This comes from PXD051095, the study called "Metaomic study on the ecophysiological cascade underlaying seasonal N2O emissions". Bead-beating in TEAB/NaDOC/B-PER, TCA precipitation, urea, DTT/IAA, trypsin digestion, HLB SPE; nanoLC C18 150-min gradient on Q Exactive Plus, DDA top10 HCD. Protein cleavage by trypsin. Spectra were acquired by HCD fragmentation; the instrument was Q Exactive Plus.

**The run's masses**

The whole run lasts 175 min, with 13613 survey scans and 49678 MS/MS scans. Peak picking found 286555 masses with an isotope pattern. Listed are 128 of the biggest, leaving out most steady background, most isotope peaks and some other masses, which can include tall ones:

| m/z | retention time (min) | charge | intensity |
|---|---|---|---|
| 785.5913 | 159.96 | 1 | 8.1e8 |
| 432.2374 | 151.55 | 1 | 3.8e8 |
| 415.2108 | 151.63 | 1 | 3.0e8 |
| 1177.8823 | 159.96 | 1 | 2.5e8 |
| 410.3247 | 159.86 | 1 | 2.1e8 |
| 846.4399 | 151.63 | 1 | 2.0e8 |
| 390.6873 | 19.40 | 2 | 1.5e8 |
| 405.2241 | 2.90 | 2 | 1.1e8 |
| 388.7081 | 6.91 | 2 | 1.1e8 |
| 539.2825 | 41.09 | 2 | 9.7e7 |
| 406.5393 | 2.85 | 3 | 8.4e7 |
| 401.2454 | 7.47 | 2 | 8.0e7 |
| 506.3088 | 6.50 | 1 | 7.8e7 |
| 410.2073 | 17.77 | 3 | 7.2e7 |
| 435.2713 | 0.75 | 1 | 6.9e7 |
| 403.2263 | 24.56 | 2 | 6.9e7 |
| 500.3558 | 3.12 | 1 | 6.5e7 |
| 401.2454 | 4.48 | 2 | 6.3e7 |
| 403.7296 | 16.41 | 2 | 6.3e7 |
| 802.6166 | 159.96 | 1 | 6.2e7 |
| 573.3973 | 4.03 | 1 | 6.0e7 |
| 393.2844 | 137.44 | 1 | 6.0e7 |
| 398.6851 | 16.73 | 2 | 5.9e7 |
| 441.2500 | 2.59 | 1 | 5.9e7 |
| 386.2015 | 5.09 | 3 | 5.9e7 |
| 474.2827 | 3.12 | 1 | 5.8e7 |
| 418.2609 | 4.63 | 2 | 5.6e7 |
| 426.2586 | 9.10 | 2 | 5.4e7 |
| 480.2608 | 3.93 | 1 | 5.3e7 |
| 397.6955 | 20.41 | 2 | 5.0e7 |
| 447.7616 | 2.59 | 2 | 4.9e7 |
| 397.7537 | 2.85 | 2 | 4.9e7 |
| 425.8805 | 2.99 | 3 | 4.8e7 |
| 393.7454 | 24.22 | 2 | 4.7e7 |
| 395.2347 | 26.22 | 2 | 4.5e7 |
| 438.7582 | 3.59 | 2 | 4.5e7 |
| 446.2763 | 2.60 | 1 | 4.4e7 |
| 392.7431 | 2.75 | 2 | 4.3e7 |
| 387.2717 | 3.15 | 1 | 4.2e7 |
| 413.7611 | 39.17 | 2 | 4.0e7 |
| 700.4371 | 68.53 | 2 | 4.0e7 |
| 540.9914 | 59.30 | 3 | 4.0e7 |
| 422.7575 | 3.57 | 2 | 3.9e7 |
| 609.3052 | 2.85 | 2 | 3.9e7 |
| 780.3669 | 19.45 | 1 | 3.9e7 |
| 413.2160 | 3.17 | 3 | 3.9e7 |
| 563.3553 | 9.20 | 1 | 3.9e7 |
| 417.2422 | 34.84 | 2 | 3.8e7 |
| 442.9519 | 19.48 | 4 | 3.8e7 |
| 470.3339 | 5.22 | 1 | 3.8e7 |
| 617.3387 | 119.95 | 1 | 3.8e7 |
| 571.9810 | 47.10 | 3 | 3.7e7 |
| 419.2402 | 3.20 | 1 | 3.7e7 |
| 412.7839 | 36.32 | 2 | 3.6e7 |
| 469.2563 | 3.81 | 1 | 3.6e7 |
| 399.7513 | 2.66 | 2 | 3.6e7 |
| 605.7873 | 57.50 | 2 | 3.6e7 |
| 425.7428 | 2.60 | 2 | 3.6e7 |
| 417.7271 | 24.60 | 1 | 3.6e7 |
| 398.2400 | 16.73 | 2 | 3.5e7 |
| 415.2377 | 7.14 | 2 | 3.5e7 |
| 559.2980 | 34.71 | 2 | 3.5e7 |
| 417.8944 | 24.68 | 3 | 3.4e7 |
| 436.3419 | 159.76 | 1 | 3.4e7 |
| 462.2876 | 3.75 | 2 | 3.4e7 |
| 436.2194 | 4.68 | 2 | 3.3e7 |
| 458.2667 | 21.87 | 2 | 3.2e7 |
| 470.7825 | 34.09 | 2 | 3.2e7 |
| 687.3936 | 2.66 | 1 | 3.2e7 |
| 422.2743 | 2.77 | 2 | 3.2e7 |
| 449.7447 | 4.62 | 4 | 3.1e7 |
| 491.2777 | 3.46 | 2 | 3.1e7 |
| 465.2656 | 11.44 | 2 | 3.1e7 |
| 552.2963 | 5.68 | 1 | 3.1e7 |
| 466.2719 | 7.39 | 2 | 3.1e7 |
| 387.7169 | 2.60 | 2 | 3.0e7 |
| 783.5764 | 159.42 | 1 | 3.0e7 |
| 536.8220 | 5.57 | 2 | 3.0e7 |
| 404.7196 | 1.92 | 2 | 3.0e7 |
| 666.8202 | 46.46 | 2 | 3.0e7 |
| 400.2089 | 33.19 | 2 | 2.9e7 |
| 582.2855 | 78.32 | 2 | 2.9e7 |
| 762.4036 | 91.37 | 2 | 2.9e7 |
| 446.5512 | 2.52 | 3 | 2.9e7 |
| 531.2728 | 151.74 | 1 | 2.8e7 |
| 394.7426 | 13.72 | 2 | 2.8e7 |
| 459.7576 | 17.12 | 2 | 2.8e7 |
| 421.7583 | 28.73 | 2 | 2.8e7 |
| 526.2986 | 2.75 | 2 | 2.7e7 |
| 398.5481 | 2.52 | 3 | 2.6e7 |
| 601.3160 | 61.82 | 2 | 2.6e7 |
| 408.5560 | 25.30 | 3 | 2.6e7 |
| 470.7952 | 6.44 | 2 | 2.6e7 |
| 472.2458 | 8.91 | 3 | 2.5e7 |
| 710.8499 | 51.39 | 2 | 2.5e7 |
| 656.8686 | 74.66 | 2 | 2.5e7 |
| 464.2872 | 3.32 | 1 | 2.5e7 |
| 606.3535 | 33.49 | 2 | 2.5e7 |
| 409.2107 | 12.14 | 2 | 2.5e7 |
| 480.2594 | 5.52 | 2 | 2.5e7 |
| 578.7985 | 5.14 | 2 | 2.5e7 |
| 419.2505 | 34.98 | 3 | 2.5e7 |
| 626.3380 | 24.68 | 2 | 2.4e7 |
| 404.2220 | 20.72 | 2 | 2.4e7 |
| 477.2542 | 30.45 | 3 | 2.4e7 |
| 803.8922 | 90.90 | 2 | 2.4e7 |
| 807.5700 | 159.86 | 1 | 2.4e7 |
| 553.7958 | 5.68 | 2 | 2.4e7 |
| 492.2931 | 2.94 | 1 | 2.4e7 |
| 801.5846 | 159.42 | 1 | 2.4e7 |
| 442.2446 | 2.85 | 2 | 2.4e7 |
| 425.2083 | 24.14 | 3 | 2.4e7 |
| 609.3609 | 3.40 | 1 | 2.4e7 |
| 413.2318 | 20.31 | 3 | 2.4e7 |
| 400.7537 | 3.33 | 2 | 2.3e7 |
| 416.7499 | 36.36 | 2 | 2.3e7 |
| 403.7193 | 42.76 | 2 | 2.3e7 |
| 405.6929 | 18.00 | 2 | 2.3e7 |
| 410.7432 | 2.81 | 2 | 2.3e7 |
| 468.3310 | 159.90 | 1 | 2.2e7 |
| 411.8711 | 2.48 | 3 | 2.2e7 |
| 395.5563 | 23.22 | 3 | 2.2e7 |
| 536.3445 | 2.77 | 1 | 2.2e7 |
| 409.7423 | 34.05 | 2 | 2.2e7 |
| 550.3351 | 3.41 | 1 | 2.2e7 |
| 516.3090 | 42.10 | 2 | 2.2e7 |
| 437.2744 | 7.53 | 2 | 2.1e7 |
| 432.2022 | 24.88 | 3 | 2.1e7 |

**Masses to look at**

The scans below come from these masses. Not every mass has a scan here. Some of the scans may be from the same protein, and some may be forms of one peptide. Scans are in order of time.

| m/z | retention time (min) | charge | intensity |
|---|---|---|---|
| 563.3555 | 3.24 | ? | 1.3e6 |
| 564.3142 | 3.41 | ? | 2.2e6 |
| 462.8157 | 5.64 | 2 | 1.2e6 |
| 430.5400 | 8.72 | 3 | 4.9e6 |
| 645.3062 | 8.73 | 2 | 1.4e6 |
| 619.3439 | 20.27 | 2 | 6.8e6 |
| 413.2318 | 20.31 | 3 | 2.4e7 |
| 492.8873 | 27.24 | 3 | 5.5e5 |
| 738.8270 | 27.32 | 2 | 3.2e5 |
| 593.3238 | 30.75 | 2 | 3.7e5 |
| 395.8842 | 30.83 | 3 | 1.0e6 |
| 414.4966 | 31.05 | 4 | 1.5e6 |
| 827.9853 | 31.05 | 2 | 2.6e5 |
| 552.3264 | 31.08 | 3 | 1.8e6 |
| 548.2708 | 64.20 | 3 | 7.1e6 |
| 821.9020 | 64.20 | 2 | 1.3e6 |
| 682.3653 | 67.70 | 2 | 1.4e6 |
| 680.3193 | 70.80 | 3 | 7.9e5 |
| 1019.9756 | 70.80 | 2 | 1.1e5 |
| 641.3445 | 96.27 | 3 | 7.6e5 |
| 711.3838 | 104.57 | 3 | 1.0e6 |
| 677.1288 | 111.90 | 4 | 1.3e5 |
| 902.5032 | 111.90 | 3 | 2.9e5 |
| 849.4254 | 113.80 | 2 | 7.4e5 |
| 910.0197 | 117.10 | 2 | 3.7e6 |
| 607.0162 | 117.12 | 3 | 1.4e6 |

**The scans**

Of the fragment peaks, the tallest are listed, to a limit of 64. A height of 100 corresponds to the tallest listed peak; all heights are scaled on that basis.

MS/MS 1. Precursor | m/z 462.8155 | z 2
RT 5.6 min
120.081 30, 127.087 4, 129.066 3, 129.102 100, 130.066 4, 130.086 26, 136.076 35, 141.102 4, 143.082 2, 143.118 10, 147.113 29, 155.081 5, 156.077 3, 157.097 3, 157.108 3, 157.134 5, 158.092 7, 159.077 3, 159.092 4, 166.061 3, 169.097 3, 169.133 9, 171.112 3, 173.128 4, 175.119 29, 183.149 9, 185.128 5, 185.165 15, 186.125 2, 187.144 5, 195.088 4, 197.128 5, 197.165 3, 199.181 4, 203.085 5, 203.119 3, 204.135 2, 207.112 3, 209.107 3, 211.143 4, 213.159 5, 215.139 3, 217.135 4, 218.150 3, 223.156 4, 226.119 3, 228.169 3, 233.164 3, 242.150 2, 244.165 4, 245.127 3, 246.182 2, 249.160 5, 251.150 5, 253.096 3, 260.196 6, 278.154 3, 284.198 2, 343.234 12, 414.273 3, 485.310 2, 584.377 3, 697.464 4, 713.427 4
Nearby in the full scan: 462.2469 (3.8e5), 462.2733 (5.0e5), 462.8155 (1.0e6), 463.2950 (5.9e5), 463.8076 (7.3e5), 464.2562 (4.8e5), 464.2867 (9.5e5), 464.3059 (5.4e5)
Peptide call: KVIVAAPVK
Est. probability: 99%
Next best: none
Protein: a variant or close relative of Glyceraldehyde-3-phosphate dehydrogenase (gap, A0ABX1TS48, Candidatus Accumulibacter)
Matched peaks: [(129.102, "y1-H2O"), (147.113, "y1"), (130.086, "y1-NH3"), (343.234, "y3"), (697.464, "y7"), (211.143, "b2-NH3"), (414.273, "y4"), (228.169, "b2"), (584.377, "y6"), (485.310, "y5"), (246.182, "y2")]

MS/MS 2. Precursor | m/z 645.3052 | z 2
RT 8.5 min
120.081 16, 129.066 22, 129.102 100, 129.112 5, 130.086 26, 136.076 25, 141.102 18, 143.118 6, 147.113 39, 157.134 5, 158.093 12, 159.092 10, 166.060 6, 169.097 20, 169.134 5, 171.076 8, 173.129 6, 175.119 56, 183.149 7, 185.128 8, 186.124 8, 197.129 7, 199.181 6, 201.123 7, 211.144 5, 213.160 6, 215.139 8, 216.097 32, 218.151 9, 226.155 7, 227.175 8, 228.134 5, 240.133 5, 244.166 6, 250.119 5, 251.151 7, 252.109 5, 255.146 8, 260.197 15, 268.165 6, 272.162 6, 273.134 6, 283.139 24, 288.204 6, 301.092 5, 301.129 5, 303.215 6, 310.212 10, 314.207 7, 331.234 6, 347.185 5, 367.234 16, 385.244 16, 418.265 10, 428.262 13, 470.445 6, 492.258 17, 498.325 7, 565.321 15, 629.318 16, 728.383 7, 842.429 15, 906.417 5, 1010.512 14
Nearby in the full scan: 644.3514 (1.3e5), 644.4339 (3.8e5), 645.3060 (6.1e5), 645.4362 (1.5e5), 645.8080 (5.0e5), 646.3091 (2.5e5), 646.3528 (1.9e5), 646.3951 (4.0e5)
Peptide call: TNPANYHGM(ox)LR
Est. probability: 99%
Next best: none
Protein: Malate dehydrogenase (mdh, A0A080M1J8, Candidatus Accumulibacter)
Matched peaks: [(175.119, "y1"), (216.097, "b2"), (136.076, "imm(Y)"), (283.139, "int NPA"), (492.258, "y4"), (629.318, "y5"), (842.429, "y7-CH4SO"), (565.321, "y5-CH4SO"), (1010.512, "y9-CH4SO"), (428.262, "y4-CH4SO"), (158.093, "y1-NH3"), (728.383, "y6-CH4SO"), (288.204, "y2"), (129.112, "imm(R)"), (906.417, "y7")]

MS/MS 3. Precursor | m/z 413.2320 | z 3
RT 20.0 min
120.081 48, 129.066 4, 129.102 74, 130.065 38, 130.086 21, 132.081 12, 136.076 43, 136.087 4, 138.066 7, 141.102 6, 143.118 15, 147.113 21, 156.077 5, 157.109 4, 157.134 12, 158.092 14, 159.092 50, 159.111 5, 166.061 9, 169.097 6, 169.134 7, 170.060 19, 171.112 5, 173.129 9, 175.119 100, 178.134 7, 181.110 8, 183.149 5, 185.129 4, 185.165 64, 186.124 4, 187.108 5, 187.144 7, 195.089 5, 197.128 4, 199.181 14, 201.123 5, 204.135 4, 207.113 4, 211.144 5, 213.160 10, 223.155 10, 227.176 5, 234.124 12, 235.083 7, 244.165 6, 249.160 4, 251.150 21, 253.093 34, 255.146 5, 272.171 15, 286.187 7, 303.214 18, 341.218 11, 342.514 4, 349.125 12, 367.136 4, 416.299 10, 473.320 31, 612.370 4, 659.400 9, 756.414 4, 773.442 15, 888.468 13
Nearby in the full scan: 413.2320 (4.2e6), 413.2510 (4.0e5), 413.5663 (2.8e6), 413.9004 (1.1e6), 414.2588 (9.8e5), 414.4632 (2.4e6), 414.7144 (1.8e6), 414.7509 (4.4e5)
Peptide call: VLHDNWGIKR
Est. probability: 99%
Next best: none
Protein: a variant or close relative of Glyceraldehyde-3-phosphate dehydrogenase (gap, A0ABX1TS48, Candidatus Accumulibacter)
Matched peaks: [(175.119, "y1"), (185.165, "a2"), (159.092, "imm(W)"), (473.320, "y4"), (303.214, "y2"), (773.442, "y6"), (158.092, "y1-NH3"), (888.468, "y7"), (213.160, "b2"), (416.299, "y3"), (659.400, "y5"), (286.187, "y2-NH3"), (756.414, "y6-NH3"), (367.136, "int HDN"), (342.514, "y8³⁺"), (157.109, "y1-H2O")]

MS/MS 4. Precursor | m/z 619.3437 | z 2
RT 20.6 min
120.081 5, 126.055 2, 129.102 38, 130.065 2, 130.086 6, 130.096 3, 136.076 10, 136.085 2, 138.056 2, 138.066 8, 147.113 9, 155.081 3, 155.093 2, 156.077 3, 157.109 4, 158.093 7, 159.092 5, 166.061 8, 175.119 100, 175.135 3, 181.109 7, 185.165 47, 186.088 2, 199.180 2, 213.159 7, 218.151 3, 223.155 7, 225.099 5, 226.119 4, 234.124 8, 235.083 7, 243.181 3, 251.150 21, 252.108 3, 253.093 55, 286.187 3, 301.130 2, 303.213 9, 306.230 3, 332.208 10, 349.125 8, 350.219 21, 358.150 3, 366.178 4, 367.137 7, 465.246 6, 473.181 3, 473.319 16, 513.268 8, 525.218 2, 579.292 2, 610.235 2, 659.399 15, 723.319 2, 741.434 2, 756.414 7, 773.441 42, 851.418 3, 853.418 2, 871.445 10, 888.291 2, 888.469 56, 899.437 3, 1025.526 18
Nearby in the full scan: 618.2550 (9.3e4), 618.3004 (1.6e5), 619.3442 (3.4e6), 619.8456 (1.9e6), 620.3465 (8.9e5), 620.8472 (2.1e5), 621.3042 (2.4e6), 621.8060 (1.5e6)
Same neutral mass as scan 3, in a different charge state. The peaks in common include that scan's b2, y1, y2, y4, y5, y6 and y7.
Peptide call: VLHDNWGIKR
Est. probability: 99%
Next best: none
Protein: a variant or close relative of Glyceraldehyde-3-phosphate dehydrogenase (gap, A0ABX1TS48, Candidatus Accumulibacter)
Matched peaks: [(175.119, "y1"), (888.469, "y7"), (253.093, "int HD"), (185.165, "a2"), (773.441, "y6"), (251.150, "int LH"), (350.219, "b3"), (1025.526, "y8"), (473.319, "y4"), (659.399, "y5"), (332.208, "b3-H2O"), (871.445, "y7-NH3"), (303.213, "y2"), (513.268, "y8²⁺"), (223.155, "int LH-CO"), (213.159, "b2"), (756.414, "y6-NH3"), (158.093, "y1-NH3"), (367.137, "int HDN"), (465.246, "b4"), (225.099, "int HD-CO"), (159.092, "imm(W)"), (366.178, "int LHD"), (157.109, "y1-H2O"), (286.187, "y2-NH3"), (473.181, "int DNWG"), (358.150, "int NWG"), (579.292, "b5"), (301.130, "int NW")]

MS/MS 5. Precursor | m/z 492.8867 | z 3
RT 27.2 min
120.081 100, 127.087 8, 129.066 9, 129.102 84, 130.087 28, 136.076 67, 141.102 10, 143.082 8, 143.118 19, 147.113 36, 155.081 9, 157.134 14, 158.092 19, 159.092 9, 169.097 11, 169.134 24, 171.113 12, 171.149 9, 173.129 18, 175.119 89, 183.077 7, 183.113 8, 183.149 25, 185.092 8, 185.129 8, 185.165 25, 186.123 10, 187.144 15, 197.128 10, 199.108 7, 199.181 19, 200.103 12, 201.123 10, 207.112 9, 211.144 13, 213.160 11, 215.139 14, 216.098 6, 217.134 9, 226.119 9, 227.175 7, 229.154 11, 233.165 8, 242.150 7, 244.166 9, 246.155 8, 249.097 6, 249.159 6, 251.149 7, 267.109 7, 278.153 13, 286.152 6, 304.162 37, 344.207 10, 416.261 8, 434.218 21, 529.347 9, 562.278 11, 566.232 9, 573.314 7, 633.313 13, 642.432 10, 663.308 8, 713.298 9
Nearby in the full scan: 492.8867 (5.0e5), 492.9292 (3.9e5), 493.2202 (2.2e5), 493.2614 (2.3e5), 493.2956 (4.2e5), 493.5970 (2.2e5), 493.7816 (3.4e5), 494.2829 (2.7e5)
Peptide call: HEQGGGFMAQGMAR
Est. probability: 99%
Next best: none
Protein: Acetolactate synthase (ACCUM_2863, A0A5S4EQJ8, Candidatus Accumulibacter)
Matched peaks: [(120.081, "imm(F)"), (175.119, "y1"), (434.218, "y4"), (158.092, "y1-NH3"), (633.313, "y6"), (562.278, "y5"), (713.298, "b7"), (566.232, "b6"), (246.155, "y2"), (267.109, "b2"), (249.097, "b2-H2O")]

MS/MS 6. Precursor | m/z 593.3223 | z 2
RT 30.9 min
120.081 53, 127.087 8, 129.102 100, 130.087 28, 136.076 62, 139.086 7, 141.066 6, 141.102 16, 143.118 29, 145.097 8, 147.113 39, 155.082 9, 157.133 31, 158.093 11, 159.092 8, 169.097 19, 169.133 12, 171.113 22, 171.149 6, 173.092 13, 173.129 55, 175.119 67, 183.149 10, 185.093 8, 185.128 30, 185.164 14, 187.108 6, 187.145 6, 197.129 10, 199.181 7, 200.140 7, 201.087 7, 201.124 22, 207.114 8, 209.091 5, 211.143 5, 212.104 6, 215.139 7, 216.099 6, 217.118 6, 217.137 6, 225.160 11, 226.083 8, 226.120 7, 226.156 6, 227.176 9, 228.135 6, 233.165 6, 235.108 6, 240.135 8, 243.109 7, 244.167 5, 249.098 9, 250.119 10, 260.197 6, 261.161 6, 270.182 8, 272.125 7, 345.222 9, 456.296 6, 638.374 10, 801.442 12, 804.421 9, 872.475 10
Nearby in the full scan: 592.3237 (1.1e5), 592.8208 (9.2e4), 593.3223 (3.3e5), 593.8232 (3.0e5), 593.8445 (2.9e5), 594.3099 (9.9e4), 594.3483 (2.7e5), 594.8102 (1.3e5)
Peptide call: LAEAYGHVGIR
Est. probability: 99%
Next best: none
Protein: Acetolactate synthase (E4Q23_06055, A0ABX1TSY0, Candidatus Accumulibacter)
Matched peaks: [(175.119, "y1"), (136.076, "imm(Y)"), (157.133, "a2"), (185.128, "b2"), (801.442, "y7"), (158.093, "y1-NH3"), (638.374, "y6"), (872.475, "y8"), (345.222, "y3"), (270.182, "int VGI"), (272.125, "int AEA")]

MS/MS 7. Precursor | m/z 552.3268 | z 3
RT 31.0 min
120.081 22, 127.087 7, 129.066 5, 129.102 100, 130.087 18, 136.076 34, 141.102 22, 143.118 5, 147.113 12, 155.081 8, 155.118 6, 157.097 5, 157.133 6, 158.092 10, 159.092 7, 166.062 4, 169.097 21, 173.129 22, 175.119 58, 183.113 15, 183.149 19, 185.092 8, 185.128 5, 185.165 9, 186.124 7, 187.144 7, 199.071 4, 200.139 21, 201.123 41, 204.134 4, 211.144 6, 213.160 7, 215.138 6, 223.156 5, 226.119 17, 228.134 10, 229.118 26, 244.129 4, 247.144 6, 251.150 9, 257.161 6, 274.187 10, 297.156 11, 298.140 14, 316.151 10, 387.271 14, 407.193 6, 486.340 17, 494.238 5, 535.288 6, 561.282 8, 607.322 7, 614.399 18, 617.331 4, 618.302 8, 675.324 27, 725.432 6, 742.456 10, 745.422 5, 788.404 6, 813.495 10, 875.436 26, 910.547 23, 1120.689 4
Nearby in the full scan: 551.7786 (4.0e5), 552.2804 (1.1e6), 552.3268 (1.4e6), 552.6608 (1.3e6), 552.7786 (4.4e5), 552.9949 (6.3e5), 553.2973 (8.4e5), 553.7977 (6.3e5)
Peptide call: KYDKPIPAQQVIVR
Est. probability: 99%
Next best: none
Protein: Glycine zipper 2TM domain-containing protein (CRU78_19145, A0A6A7RZR2, Candidatus Accumulibacter)
Matched peaks: [(175.119, "y1"), (136.076, "imm(Y)"), (910.547, "y8"), (614.399, "y5"), (486.340, "y4"), (387.271, "y3"), (297.156, "int PAQ"), (813.495, "y7"), (158.092, "y1-NH3"), (742.456, "y6"), (274.187, "y2"), (535.288, "b4"), (407.193, "b3"), (725.432, "y6-NH3"), (257.161, "y2-NH3"), (745.422, "b6"), (1120.689, "y10")]

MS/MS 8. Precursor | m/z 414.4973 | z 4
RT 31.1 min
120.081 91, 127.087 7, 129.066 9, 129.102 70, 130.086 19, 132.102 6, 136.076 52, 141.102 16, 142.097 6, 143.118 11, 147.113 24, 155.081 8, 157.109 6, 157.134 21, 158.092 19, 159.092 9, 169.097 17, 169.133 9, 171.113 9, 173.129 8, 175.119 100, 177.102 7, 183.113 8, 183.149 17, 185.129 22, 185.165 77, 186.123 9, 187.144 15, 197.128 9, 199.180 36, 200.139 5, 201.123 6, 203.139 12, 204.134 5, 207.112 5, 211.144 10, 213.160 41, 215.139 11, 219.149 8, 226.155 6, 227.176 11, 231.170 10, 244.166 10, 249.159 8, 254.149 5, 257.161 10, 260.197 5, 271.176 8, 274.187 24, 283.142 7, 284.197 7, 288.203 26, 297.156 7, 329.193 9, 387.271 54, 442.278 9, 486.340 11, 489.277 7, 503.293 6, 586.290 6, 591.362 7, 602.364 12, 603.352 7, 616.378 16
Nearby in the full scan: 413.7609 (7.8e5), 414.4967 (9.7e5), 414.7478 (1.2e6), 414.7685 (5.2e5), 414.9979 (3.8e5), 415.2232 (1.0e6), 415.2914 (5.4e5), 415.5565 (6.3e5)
The same neutral mass as scan 7, at another charge and at about the same time. Recurring here: scan 7's y1, y2, y3 and y4.
Peptide call: KYDKPIPAQQVIVR
Est. probability: 90%
Next best: none
Protein: Glycine zipper 2TM domain-containing protein (CRU78_19145, A0A6A7RZR2, Candidatus Accumulibacter)
Matched peaks: [(175.119, "y1"), (387.271, "y3"), (136.076, "imm(Y)"), (274.187, "y2"), (158.092, "y1-NH3"), (616.378, "y11-NH3²⁺"), (486.340, "y4"), (257.161, "y2-NH3"), (297.156, "int PAQ"), (157.109, "y1-H2O")]

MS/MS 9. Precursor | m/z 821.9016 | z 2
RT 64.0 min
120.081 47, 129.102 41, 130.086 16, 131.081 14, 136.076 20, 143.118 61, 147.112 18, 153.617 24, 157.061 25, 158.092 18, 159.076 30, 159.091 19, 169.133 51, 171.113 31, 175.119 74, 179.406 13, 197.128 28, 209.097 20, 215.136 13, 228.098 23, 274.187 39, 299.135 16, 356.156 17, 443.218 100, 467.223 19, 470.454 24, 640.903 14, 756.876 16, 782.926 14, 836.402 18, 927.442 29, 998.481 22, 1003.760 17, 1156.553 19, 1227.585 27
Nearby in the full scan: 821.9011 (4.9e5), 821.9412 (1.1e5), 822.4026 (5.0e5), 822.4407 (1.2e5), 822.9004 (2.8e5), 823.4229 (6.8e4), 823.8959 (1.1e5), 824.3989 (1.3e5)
Peptide call: GLSSAASAANAAIDHMR
Est. probability: 90%
Next best: none
Protein: Malate dehydrogenase (mdh, A0A080M1J8, Candidatus Accumulibacter)
Matched peaks: [(443.218, "y3"), (175.119, "y1"), (143.118, "a2"), (171.113, "b2"), (927.442, "y8"), (1227.585, "y12"), (998.481, "y9"), (1156.553, "y11"), (158.092, "y1-NH3")]

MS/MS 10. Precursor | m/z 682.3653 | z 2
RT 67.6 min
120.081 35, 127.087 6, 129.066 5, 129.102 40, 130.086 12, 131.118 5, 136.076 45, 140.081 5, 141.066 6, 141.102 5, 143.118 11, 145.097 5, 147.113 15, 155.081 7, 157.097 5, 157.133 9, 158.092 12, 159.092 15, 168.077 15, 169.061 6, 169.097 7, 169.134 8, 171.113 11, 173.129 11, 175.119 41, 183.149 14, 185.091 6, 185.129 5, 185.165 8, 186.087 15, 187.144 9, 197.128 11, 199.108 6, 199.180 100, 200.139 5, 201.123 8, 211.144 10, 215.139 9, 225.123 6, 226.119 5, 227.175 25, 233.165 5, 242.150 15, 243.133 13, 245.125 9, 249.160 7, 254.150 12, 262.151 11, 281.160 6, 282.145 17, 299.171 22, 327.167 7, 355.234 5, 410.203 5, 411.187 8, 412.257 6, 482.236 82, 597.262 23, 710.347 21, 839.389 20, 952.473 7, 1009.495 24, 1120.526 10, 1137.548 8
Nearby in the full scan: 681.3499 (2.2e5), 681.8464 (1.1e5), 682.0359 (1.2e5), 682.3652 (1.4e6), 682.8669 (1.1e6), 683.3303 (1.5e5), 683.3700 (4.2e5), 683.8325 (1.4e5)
Peptide call: IIQGLEIDGYSR
Est. probability: 99%
Next best: none
Protein: a variant or close relative of Malate dehydrogenase (mdh, A0A080M1J8, Candidatus Accumulibacter)
Matched peaks: [(199.180, "a2"), (482.236, "y4"), (136.076, "imm(Y)"), (175.119, "y1"), (227.175, "b2"), (1009.495, "y9"), (597.262, "y5"), (299.171, "int IQG"), (710.347, "y6"), (839.389, "y7"), (242.150, "int IQ"), (186.087, "int QG"), (243.133, "int LE"), (158.092, "y1-NH3"), (143.118, "int GL-CO"), (171.113, "int GL"), (262.151, "y2"), (1120.526, "y10-NH3"), (245.125, "y2-NH3"), (215.139, "int LE-CO"), (1137.548, "y10"), (952.473, "y8"), (412.257, "b4"), (225.123, "int LE-H2O"), (355.234, "b3")]

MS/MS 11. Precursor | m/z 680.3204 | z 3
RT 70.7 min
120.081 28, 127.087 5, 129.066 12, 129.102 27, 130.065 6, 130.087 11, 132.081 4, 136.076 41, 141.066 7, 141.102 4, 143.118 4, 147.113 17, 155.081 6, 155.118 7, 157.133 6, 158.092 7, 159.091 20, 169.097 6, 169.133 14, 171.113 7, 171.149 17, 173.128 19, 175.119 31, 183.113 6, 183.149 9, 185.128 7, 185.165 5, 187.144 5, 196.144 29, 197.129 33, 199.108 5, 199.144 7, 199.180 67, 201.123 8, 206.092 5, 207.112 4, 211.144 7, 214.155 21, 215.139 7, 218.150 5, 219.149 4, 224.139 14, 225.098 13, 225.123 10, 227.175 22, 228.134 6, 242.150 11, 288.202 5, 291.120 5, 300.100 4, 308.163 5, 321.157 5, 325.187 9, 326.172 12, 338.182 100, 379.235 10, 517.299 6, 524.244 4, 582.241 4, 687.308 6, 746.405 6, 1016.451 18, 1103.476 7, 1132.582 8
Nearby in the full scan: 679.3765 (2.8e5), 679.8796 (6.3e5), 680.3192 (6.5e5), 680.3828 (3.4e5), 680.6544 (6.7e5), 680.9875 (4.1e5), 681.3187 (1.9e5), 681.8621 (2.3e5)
Peptide call: QLTVWGNHSPTMYADYR
Est. probability: 90%
Next best: none
Protein: a variant or close relative of Malate dehydrogenase (mdh, A0A080M1J8, Candidatus Accumulibacter)
Matched peaks: [(338.182, "y2"), (136.076, "imm(Y)"), (175.119, "y1"), (214.155, "a2"), (159.091, "imm(W)"), (1016.451, "y8"), (224.139, "b2-H2O"), (326.172, "b3-NH3"), (242.150, "b2"), (225.123, "b2-NH3"), (325.187, "b3-H2O"), (158.092, "y1-NH3"), (1103.476, "y9"), (687.308, "y5"), (321.157, "y2-NH3"), (524.244, "y4")]

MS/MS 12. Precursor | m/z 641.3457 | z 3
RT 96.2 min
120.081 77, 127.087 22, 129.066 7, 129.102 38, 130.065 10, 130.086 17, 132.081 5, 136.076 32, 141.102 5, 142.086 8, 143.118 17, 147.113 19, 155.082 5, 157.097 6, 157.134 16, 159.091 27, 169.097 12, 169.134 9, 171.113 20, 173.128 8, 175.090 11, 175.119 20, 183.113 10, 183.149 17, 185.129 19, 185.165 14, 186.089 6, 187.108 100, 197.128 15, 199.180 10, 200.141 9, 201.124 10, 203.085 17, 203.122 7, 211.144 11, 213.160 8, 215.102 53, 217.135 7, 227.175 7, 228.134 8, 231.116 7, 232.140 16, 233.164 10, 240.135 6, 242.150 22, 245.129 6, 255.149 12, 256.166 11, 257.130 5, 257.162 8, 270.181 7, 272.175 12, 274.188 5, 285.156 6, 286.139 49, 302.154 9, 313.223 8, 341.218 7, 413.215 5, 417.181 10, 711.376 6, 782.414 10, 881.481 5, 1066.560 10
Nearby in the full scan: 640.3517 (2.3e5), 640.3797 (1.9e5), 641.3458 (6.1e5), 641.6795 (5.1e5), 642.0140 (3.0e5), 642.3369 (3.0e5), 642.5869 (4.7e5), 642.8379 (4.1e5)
Peptide call: DVAMVLGAVGGAVAGHEIQK
Est. probability: 90%
Next best: none
Protein: Glycine zipper 2TM domain-containing protein (CRU78_19145, A0A6A7RZR2, Candidatus Accumulibacter)
Matched peaks: [(187.108, "a2"), (215.102, "b2"), (286.139, "b3"), (129.102, "y1-H2O"), (242.150, "int LGA"), (147.113, "y1"), (130.086, "y1-NH3"), (1066.560, "y11"), (417.181, "b4"), (782.414, "y7"), (302.154, "int VAM"), (228.134, "int GAV"), (257.162, "y2-H2O"), (270.181, "int VLG"), (341.218, "int VLGA"), (285.156, "int GAVG"), (186.089, "int GGA"), (711.376, "y6"), (881.481, "y8")]

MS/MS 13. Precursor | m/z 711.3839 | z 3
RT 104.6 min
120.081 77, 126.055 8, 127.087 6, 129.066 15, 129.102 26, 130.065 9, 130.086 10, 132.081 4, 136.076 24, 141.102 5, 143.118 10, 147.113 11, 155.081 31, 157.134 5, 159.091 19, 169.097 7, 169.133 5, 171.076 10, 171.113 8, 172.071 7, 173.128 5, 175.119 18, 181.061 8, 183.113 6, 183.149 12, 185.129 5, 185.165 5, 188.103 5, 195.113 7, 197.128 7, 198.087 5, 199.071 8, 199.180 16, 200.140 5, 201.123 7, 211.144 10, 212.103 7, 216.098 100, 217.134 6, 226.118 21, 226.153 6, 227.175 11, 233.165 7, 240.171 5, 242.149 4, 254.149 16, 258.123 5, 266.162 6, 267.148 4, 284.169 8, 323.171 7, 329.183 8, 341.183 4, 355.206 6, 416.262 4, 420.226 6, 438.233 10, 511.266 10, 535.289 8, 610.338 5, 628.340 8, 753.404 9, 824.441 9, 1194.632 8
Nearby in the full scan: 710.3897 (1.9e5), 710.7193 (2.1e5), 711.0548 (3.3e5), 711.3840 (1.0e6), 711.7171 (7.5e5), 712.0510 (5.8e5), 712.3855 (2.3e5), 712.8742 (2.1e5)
Peptide call: TNLPGVWAVGDVVAGPMLAHK
Est. probability: 90%
Next best: none
Protein: Dihydrolipoyl dehydrogenase (lpd, A0A080LZK6, Candidatus Accumulibacter)
Matched peaks: [(216.098, "b2"), (129.102, "y1-H2O"), (226.118, "int AGP"), (159.091, "imm(W)"), (254.149, "int PGV"), (147.113, "y1"), (511.266, "int PGVWA"), (130.086, "y1-NH3"), (824.441, "y8"), (753.404, "y7"), (329.183, "b3"), (1194.632, "y12"), (284.169, "y2"), (199.071, "b2-NH3"), (355.206, "y3"), (266.162, "y2-H2O"), (198.087, "b2-H2O"), (188.103, "a2"), (610.338, "int PGVWAV"), (267.148, "y2-NH3")]

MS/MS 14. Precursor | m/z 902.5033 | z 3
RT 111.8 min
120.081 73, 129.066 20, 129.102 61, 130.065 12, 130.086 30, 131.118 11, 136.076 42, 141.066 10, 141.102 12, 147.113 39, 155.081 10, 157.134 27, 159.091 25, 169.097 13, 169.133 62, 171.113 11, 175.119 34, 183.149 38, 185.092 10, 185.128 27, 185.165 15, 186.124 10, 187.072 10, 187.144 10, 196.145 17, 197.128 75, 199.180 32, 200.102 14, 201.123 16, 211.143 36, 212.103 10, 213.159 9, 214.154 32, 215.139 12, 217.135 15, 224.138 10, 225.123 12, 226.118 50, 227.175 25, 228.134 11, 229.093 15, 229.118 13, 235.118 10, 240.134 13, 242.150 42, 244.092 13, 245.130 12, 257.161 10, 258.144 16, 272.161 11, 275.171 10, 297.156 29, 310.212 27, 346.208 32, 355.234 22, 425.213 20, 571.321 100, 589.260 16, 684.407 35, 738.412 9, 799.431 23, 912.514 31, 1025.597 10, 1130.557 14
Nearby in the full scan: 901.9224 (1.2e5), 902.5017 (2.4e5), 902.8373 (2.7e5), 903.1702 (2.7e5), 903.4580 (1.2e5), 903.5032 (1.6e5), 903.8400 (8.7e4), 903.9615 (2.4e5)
Peptide call: IASGEMLGKDQPVILQLLDLPQAQK
Est. probability: 99%
Next best: none
Protein: Malate dehydrogenase (mdh, A0A080M1J8, Candidatus Accumulibacter)
Matched peaks: [(571.321, "y5"), (129.102, "y1-H2O"), (147.113, "y1"), (684.407, "y6"), (346.208, "y3"), (912.514, "y8"), (130.086, "y1-NH3"), (297.156, "int PQA"), (157.134, "a2"), (310.212, "int PVI"), (185.128, "b2"), (799.431, "y7"), (355.234, "int ILQ"), (425.213, "int PQAQ"), (589.260, "b6"), (258.144, "y2-NH3"), (1130.557, "b11"), (272.161, "b3"), (257.161, "y2-H2O"), (275.171, "y2"), (1025.597, "y9")]

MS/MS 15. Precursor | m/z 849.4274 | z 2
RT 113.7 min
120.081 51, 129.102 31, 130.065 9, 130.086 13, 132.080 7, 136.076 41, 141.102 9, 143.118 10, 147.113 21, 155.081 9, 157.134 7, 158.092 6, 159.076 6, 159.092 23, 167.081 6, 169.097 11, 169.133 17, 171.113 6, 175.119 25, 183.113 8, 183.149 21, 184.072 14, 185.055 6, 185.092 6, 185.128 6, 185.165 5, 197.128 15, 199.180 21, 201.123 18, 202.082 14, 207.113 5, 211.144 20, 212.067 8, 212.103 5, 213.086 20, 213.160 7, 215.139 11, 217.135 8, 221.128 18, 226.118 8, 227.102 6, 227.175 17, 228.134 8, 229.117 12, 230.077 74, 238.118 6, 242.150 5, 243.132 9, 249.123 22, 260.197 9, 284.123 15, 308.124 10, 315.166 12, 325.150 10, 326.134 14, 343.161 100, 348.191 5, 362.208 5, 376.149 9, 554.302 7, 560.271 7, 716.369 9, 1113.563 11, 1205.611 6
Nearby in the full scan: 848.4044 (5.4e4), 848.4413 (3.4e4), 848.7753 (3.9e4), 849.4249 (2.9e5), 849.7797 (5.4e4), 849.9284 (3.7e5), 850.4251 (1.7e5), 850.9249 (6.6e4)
Peptide call: NDLLEPDYLAYMLK
Est. probability: 90%
Next best: none
Protein: Glyceraldehyde-3-phosphate dehydrogenase (gap, A0ABX1TS48, Candidatus Accumulibacter)
Matched peaks: [(343.161, "b3"), (230.077, "b2"), (136.076, "imm(Y)"), (129.102, "y1-H2O"), (147.113, "y1"), (326.134, "b3-NH3"), (202.082, "a2"), (130.086, "y1-NH3"), (315.166, "a3"), (1113.563, "y9"), (325.150, "b3-H2O"), (376.149, "int PDY"), (260.197, "y2"), (212.067, "b2-H2O"), (560.271, "int PDYLA"), (554.302, "y4"), (348.191, "int YLA")]

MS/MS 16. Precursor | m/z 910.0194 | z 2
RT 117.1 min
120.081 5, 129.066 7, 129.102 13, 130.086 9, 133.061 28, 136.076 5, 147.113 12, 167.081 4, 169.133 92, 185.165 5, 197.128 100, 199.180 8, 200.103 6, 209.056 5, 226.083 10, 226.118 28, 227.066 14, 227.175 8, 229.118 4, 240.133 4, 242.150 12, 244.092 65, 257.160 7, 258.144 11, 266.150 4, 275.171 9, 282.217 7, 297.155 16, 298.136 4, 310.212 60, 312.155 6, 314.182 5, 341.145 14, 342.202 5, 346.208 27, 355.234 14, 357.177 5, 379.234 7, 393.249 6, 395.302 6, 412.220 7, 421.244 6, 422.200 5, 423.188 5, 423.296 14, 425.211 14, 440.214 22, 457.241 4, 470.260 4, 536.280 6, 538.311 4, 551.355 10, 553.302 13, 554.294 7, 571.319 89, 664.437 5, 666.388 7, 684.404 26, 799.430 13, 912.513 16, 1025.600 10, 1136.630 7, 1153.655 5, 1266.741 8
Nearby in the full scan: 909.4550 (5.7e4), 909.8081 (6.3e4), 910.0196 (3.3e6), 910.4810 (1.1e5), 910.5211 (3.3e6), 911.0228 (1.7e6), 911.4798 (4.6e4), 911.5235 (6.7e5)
Relative to scan 14, this peptide measures about 886.46 Da lighter. Recurring here: that scan's y1, y2, y3, y5, y6, y7, y8 and y9. Shifted by that mass: scan 14's b11 to 244.092 (b2 here).
Peptide call: DQPVILQLLDLPQAQK
Est. probability: 99%
Next best: none
Protein: Malate dehydrogenase (mdh, A0A080M1J8, Candidatus Accumulibacter)
Matched peaks: [(197.128, "int PV"), (169.133, "int PV-CO"), (571.319, "y5"), (244.092, "b2"), (310.212, "int PVI"), (226.118, "int QP"), (346.208, "y3"), (684.404, "y6"), (440.214, "b4"), (297.155, "int PQA"), (912.513, "y8"), (341.145, "b3"), (425.211, "int PQAQ"), (355.234, "int ILQ"), (423.296, "int PVIL"), (227.066, "b2-NH3"), (553.302, "b5"), (129.102, "y1-H2O"), (799.430, "y7"), (147.113, "y1"), (242.150, "int LQ"), (258.144, "y2-NH3"), (1025.600, "y9"), (551.355, "int PVILQ"), (226.083, "b2-H2O"), (130.086, "y1-NH3"), (275.171, "y2"), (1266.741, "y11"), (227.175, "int IL"), (199.180, "int IL-CO"), (257.160, "y2-H2O"), (412.220, "a4"), (1136.630, "y10-NH3"), (554.294, "y5-NH3"), (666.388, "b6"), (200.103, "int QA"), (664.437, "int PVILQL"), (422.200, "b4-H2O"), (1153.655, "y10"), (423.188, "b4-NH3"), (342.202, "int LLD"), (470.260, "int QLLD"), (457.241, "y4-NH3"), (229.118, "int LD")]

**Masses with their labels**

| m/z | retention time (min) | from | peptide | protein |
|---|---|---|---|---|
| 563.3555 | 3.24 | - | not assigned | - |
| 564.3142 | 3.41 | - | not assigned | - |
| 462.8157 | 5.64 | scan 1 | KVIVAAPVK | a variant or close relative of gap |
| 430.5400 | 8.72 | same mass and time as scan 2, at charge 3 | TNPANYHGM(ox)LR | mdh |
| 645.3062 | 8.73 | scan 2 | TNPANYHGM(ox)LR | mdh |
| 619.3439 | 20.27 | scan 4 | VLHDNWGIKR | a variant or close relative of gap |
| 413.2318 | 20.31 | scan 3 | VLHDNWGIKR | a variant or close relative of gap |
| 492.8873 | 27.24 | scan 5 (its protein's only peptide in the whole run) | HEQGGGFMAQGMAR | Acetolactate synthase (A0A5S4EQJ8) (rests on one peptide) |
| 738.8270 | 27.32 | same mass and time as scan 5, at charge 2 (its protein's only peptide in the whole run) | HEQGGGFMAQGMAR | Acetolactate synthase (A0A5S4EQJ8) (rests on one peptide) |
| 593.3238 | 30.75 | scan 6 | LAEAYGHVGIR | Acetolactate synthase (A0ABX1TSY0) |
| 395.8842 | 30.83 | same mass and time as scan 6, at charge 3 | LAEAYGHVGIR | Acetolactate synthase (A0ABX1TSY0) |
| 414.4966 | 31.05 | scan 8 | KYDKPIPAQQVIVR | Glycine zipper 2TM domain-containing protein (A0A6A7RZR2) |
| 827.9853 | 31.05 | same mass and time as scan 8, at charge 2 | KYDKPIPAQQVIVR | Glycine zipper 2TM domain-containing protein (A0A6A7RZR2) |
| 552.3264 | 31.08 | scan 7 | KYDKPIPAQQVIVR | Glycine zipper 2TM domain-containing protein (A0A6A7RZR2) |
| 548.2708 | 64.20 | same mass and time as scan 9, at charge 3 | GLSSAASAANAAIDHMR | mdh |
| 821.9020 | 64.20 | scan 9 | GLSSAASAANAAIDHMR | mdh |
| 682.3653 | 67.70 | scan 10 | IIQGLEIDGYSR | a variant or close relative of mdh |
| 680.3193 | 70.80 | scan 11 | QLTVWGNHSPTMYADYR | a variant or close relative of mdh |
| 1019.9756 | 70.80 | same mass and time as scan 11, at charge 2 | QLTVWGNHSPTMYADYR | a variant or close relative of mdh |
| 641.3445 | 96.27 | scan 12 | DVAMVLGAVGGAVAGHEIQK | Glycine zipper 2TM domain-containing protein (A0A6A7RZR2) |
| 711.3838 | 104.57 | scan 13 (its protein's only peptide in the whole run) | TNLPGVWAVGDVVAGPMLAHK | lpd (rests on one peptide) |
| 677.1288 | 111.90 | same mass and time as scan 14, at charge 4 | IASGEMLGKDQPVILQLLDLPQAQK | mdh |
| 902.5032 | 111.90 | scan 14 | IASGEMLGKDQPVILQLLDLPQAQK | mdh |
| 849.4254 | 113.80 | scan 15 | NDLLEPDYLAYMLK | gap |
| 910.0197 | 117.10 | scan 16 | DQPVILQLLDLPQAQK | mdh |
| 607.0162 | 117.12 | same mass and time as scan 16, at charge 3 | DQPVILQLLDLPQAQK | mdh |

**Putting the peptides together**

- Scans 1, 3, 4 and 15: 3 peptides of Glyceraldehyde-3-phosphate dehydrogenase (gap, A0ABX1TS48, Candidatus Accumulibacter) or of its close relatives.
- Scans 2, 9, 10, 11, 14 and 16: 6 peptides of Malate dehydrogenase (mdh, A0A080M1J8, Candidatus Accumulibacter) or of its close relatives.
- Scans 7, 8 and 12: 2 peptides of Glycine zipper 2TM domain-containing protein (CRU78_19145, A0A6A7RZR2, Candidatus Accumulibacter). These scans cover residues 77-110 of its 147 residues.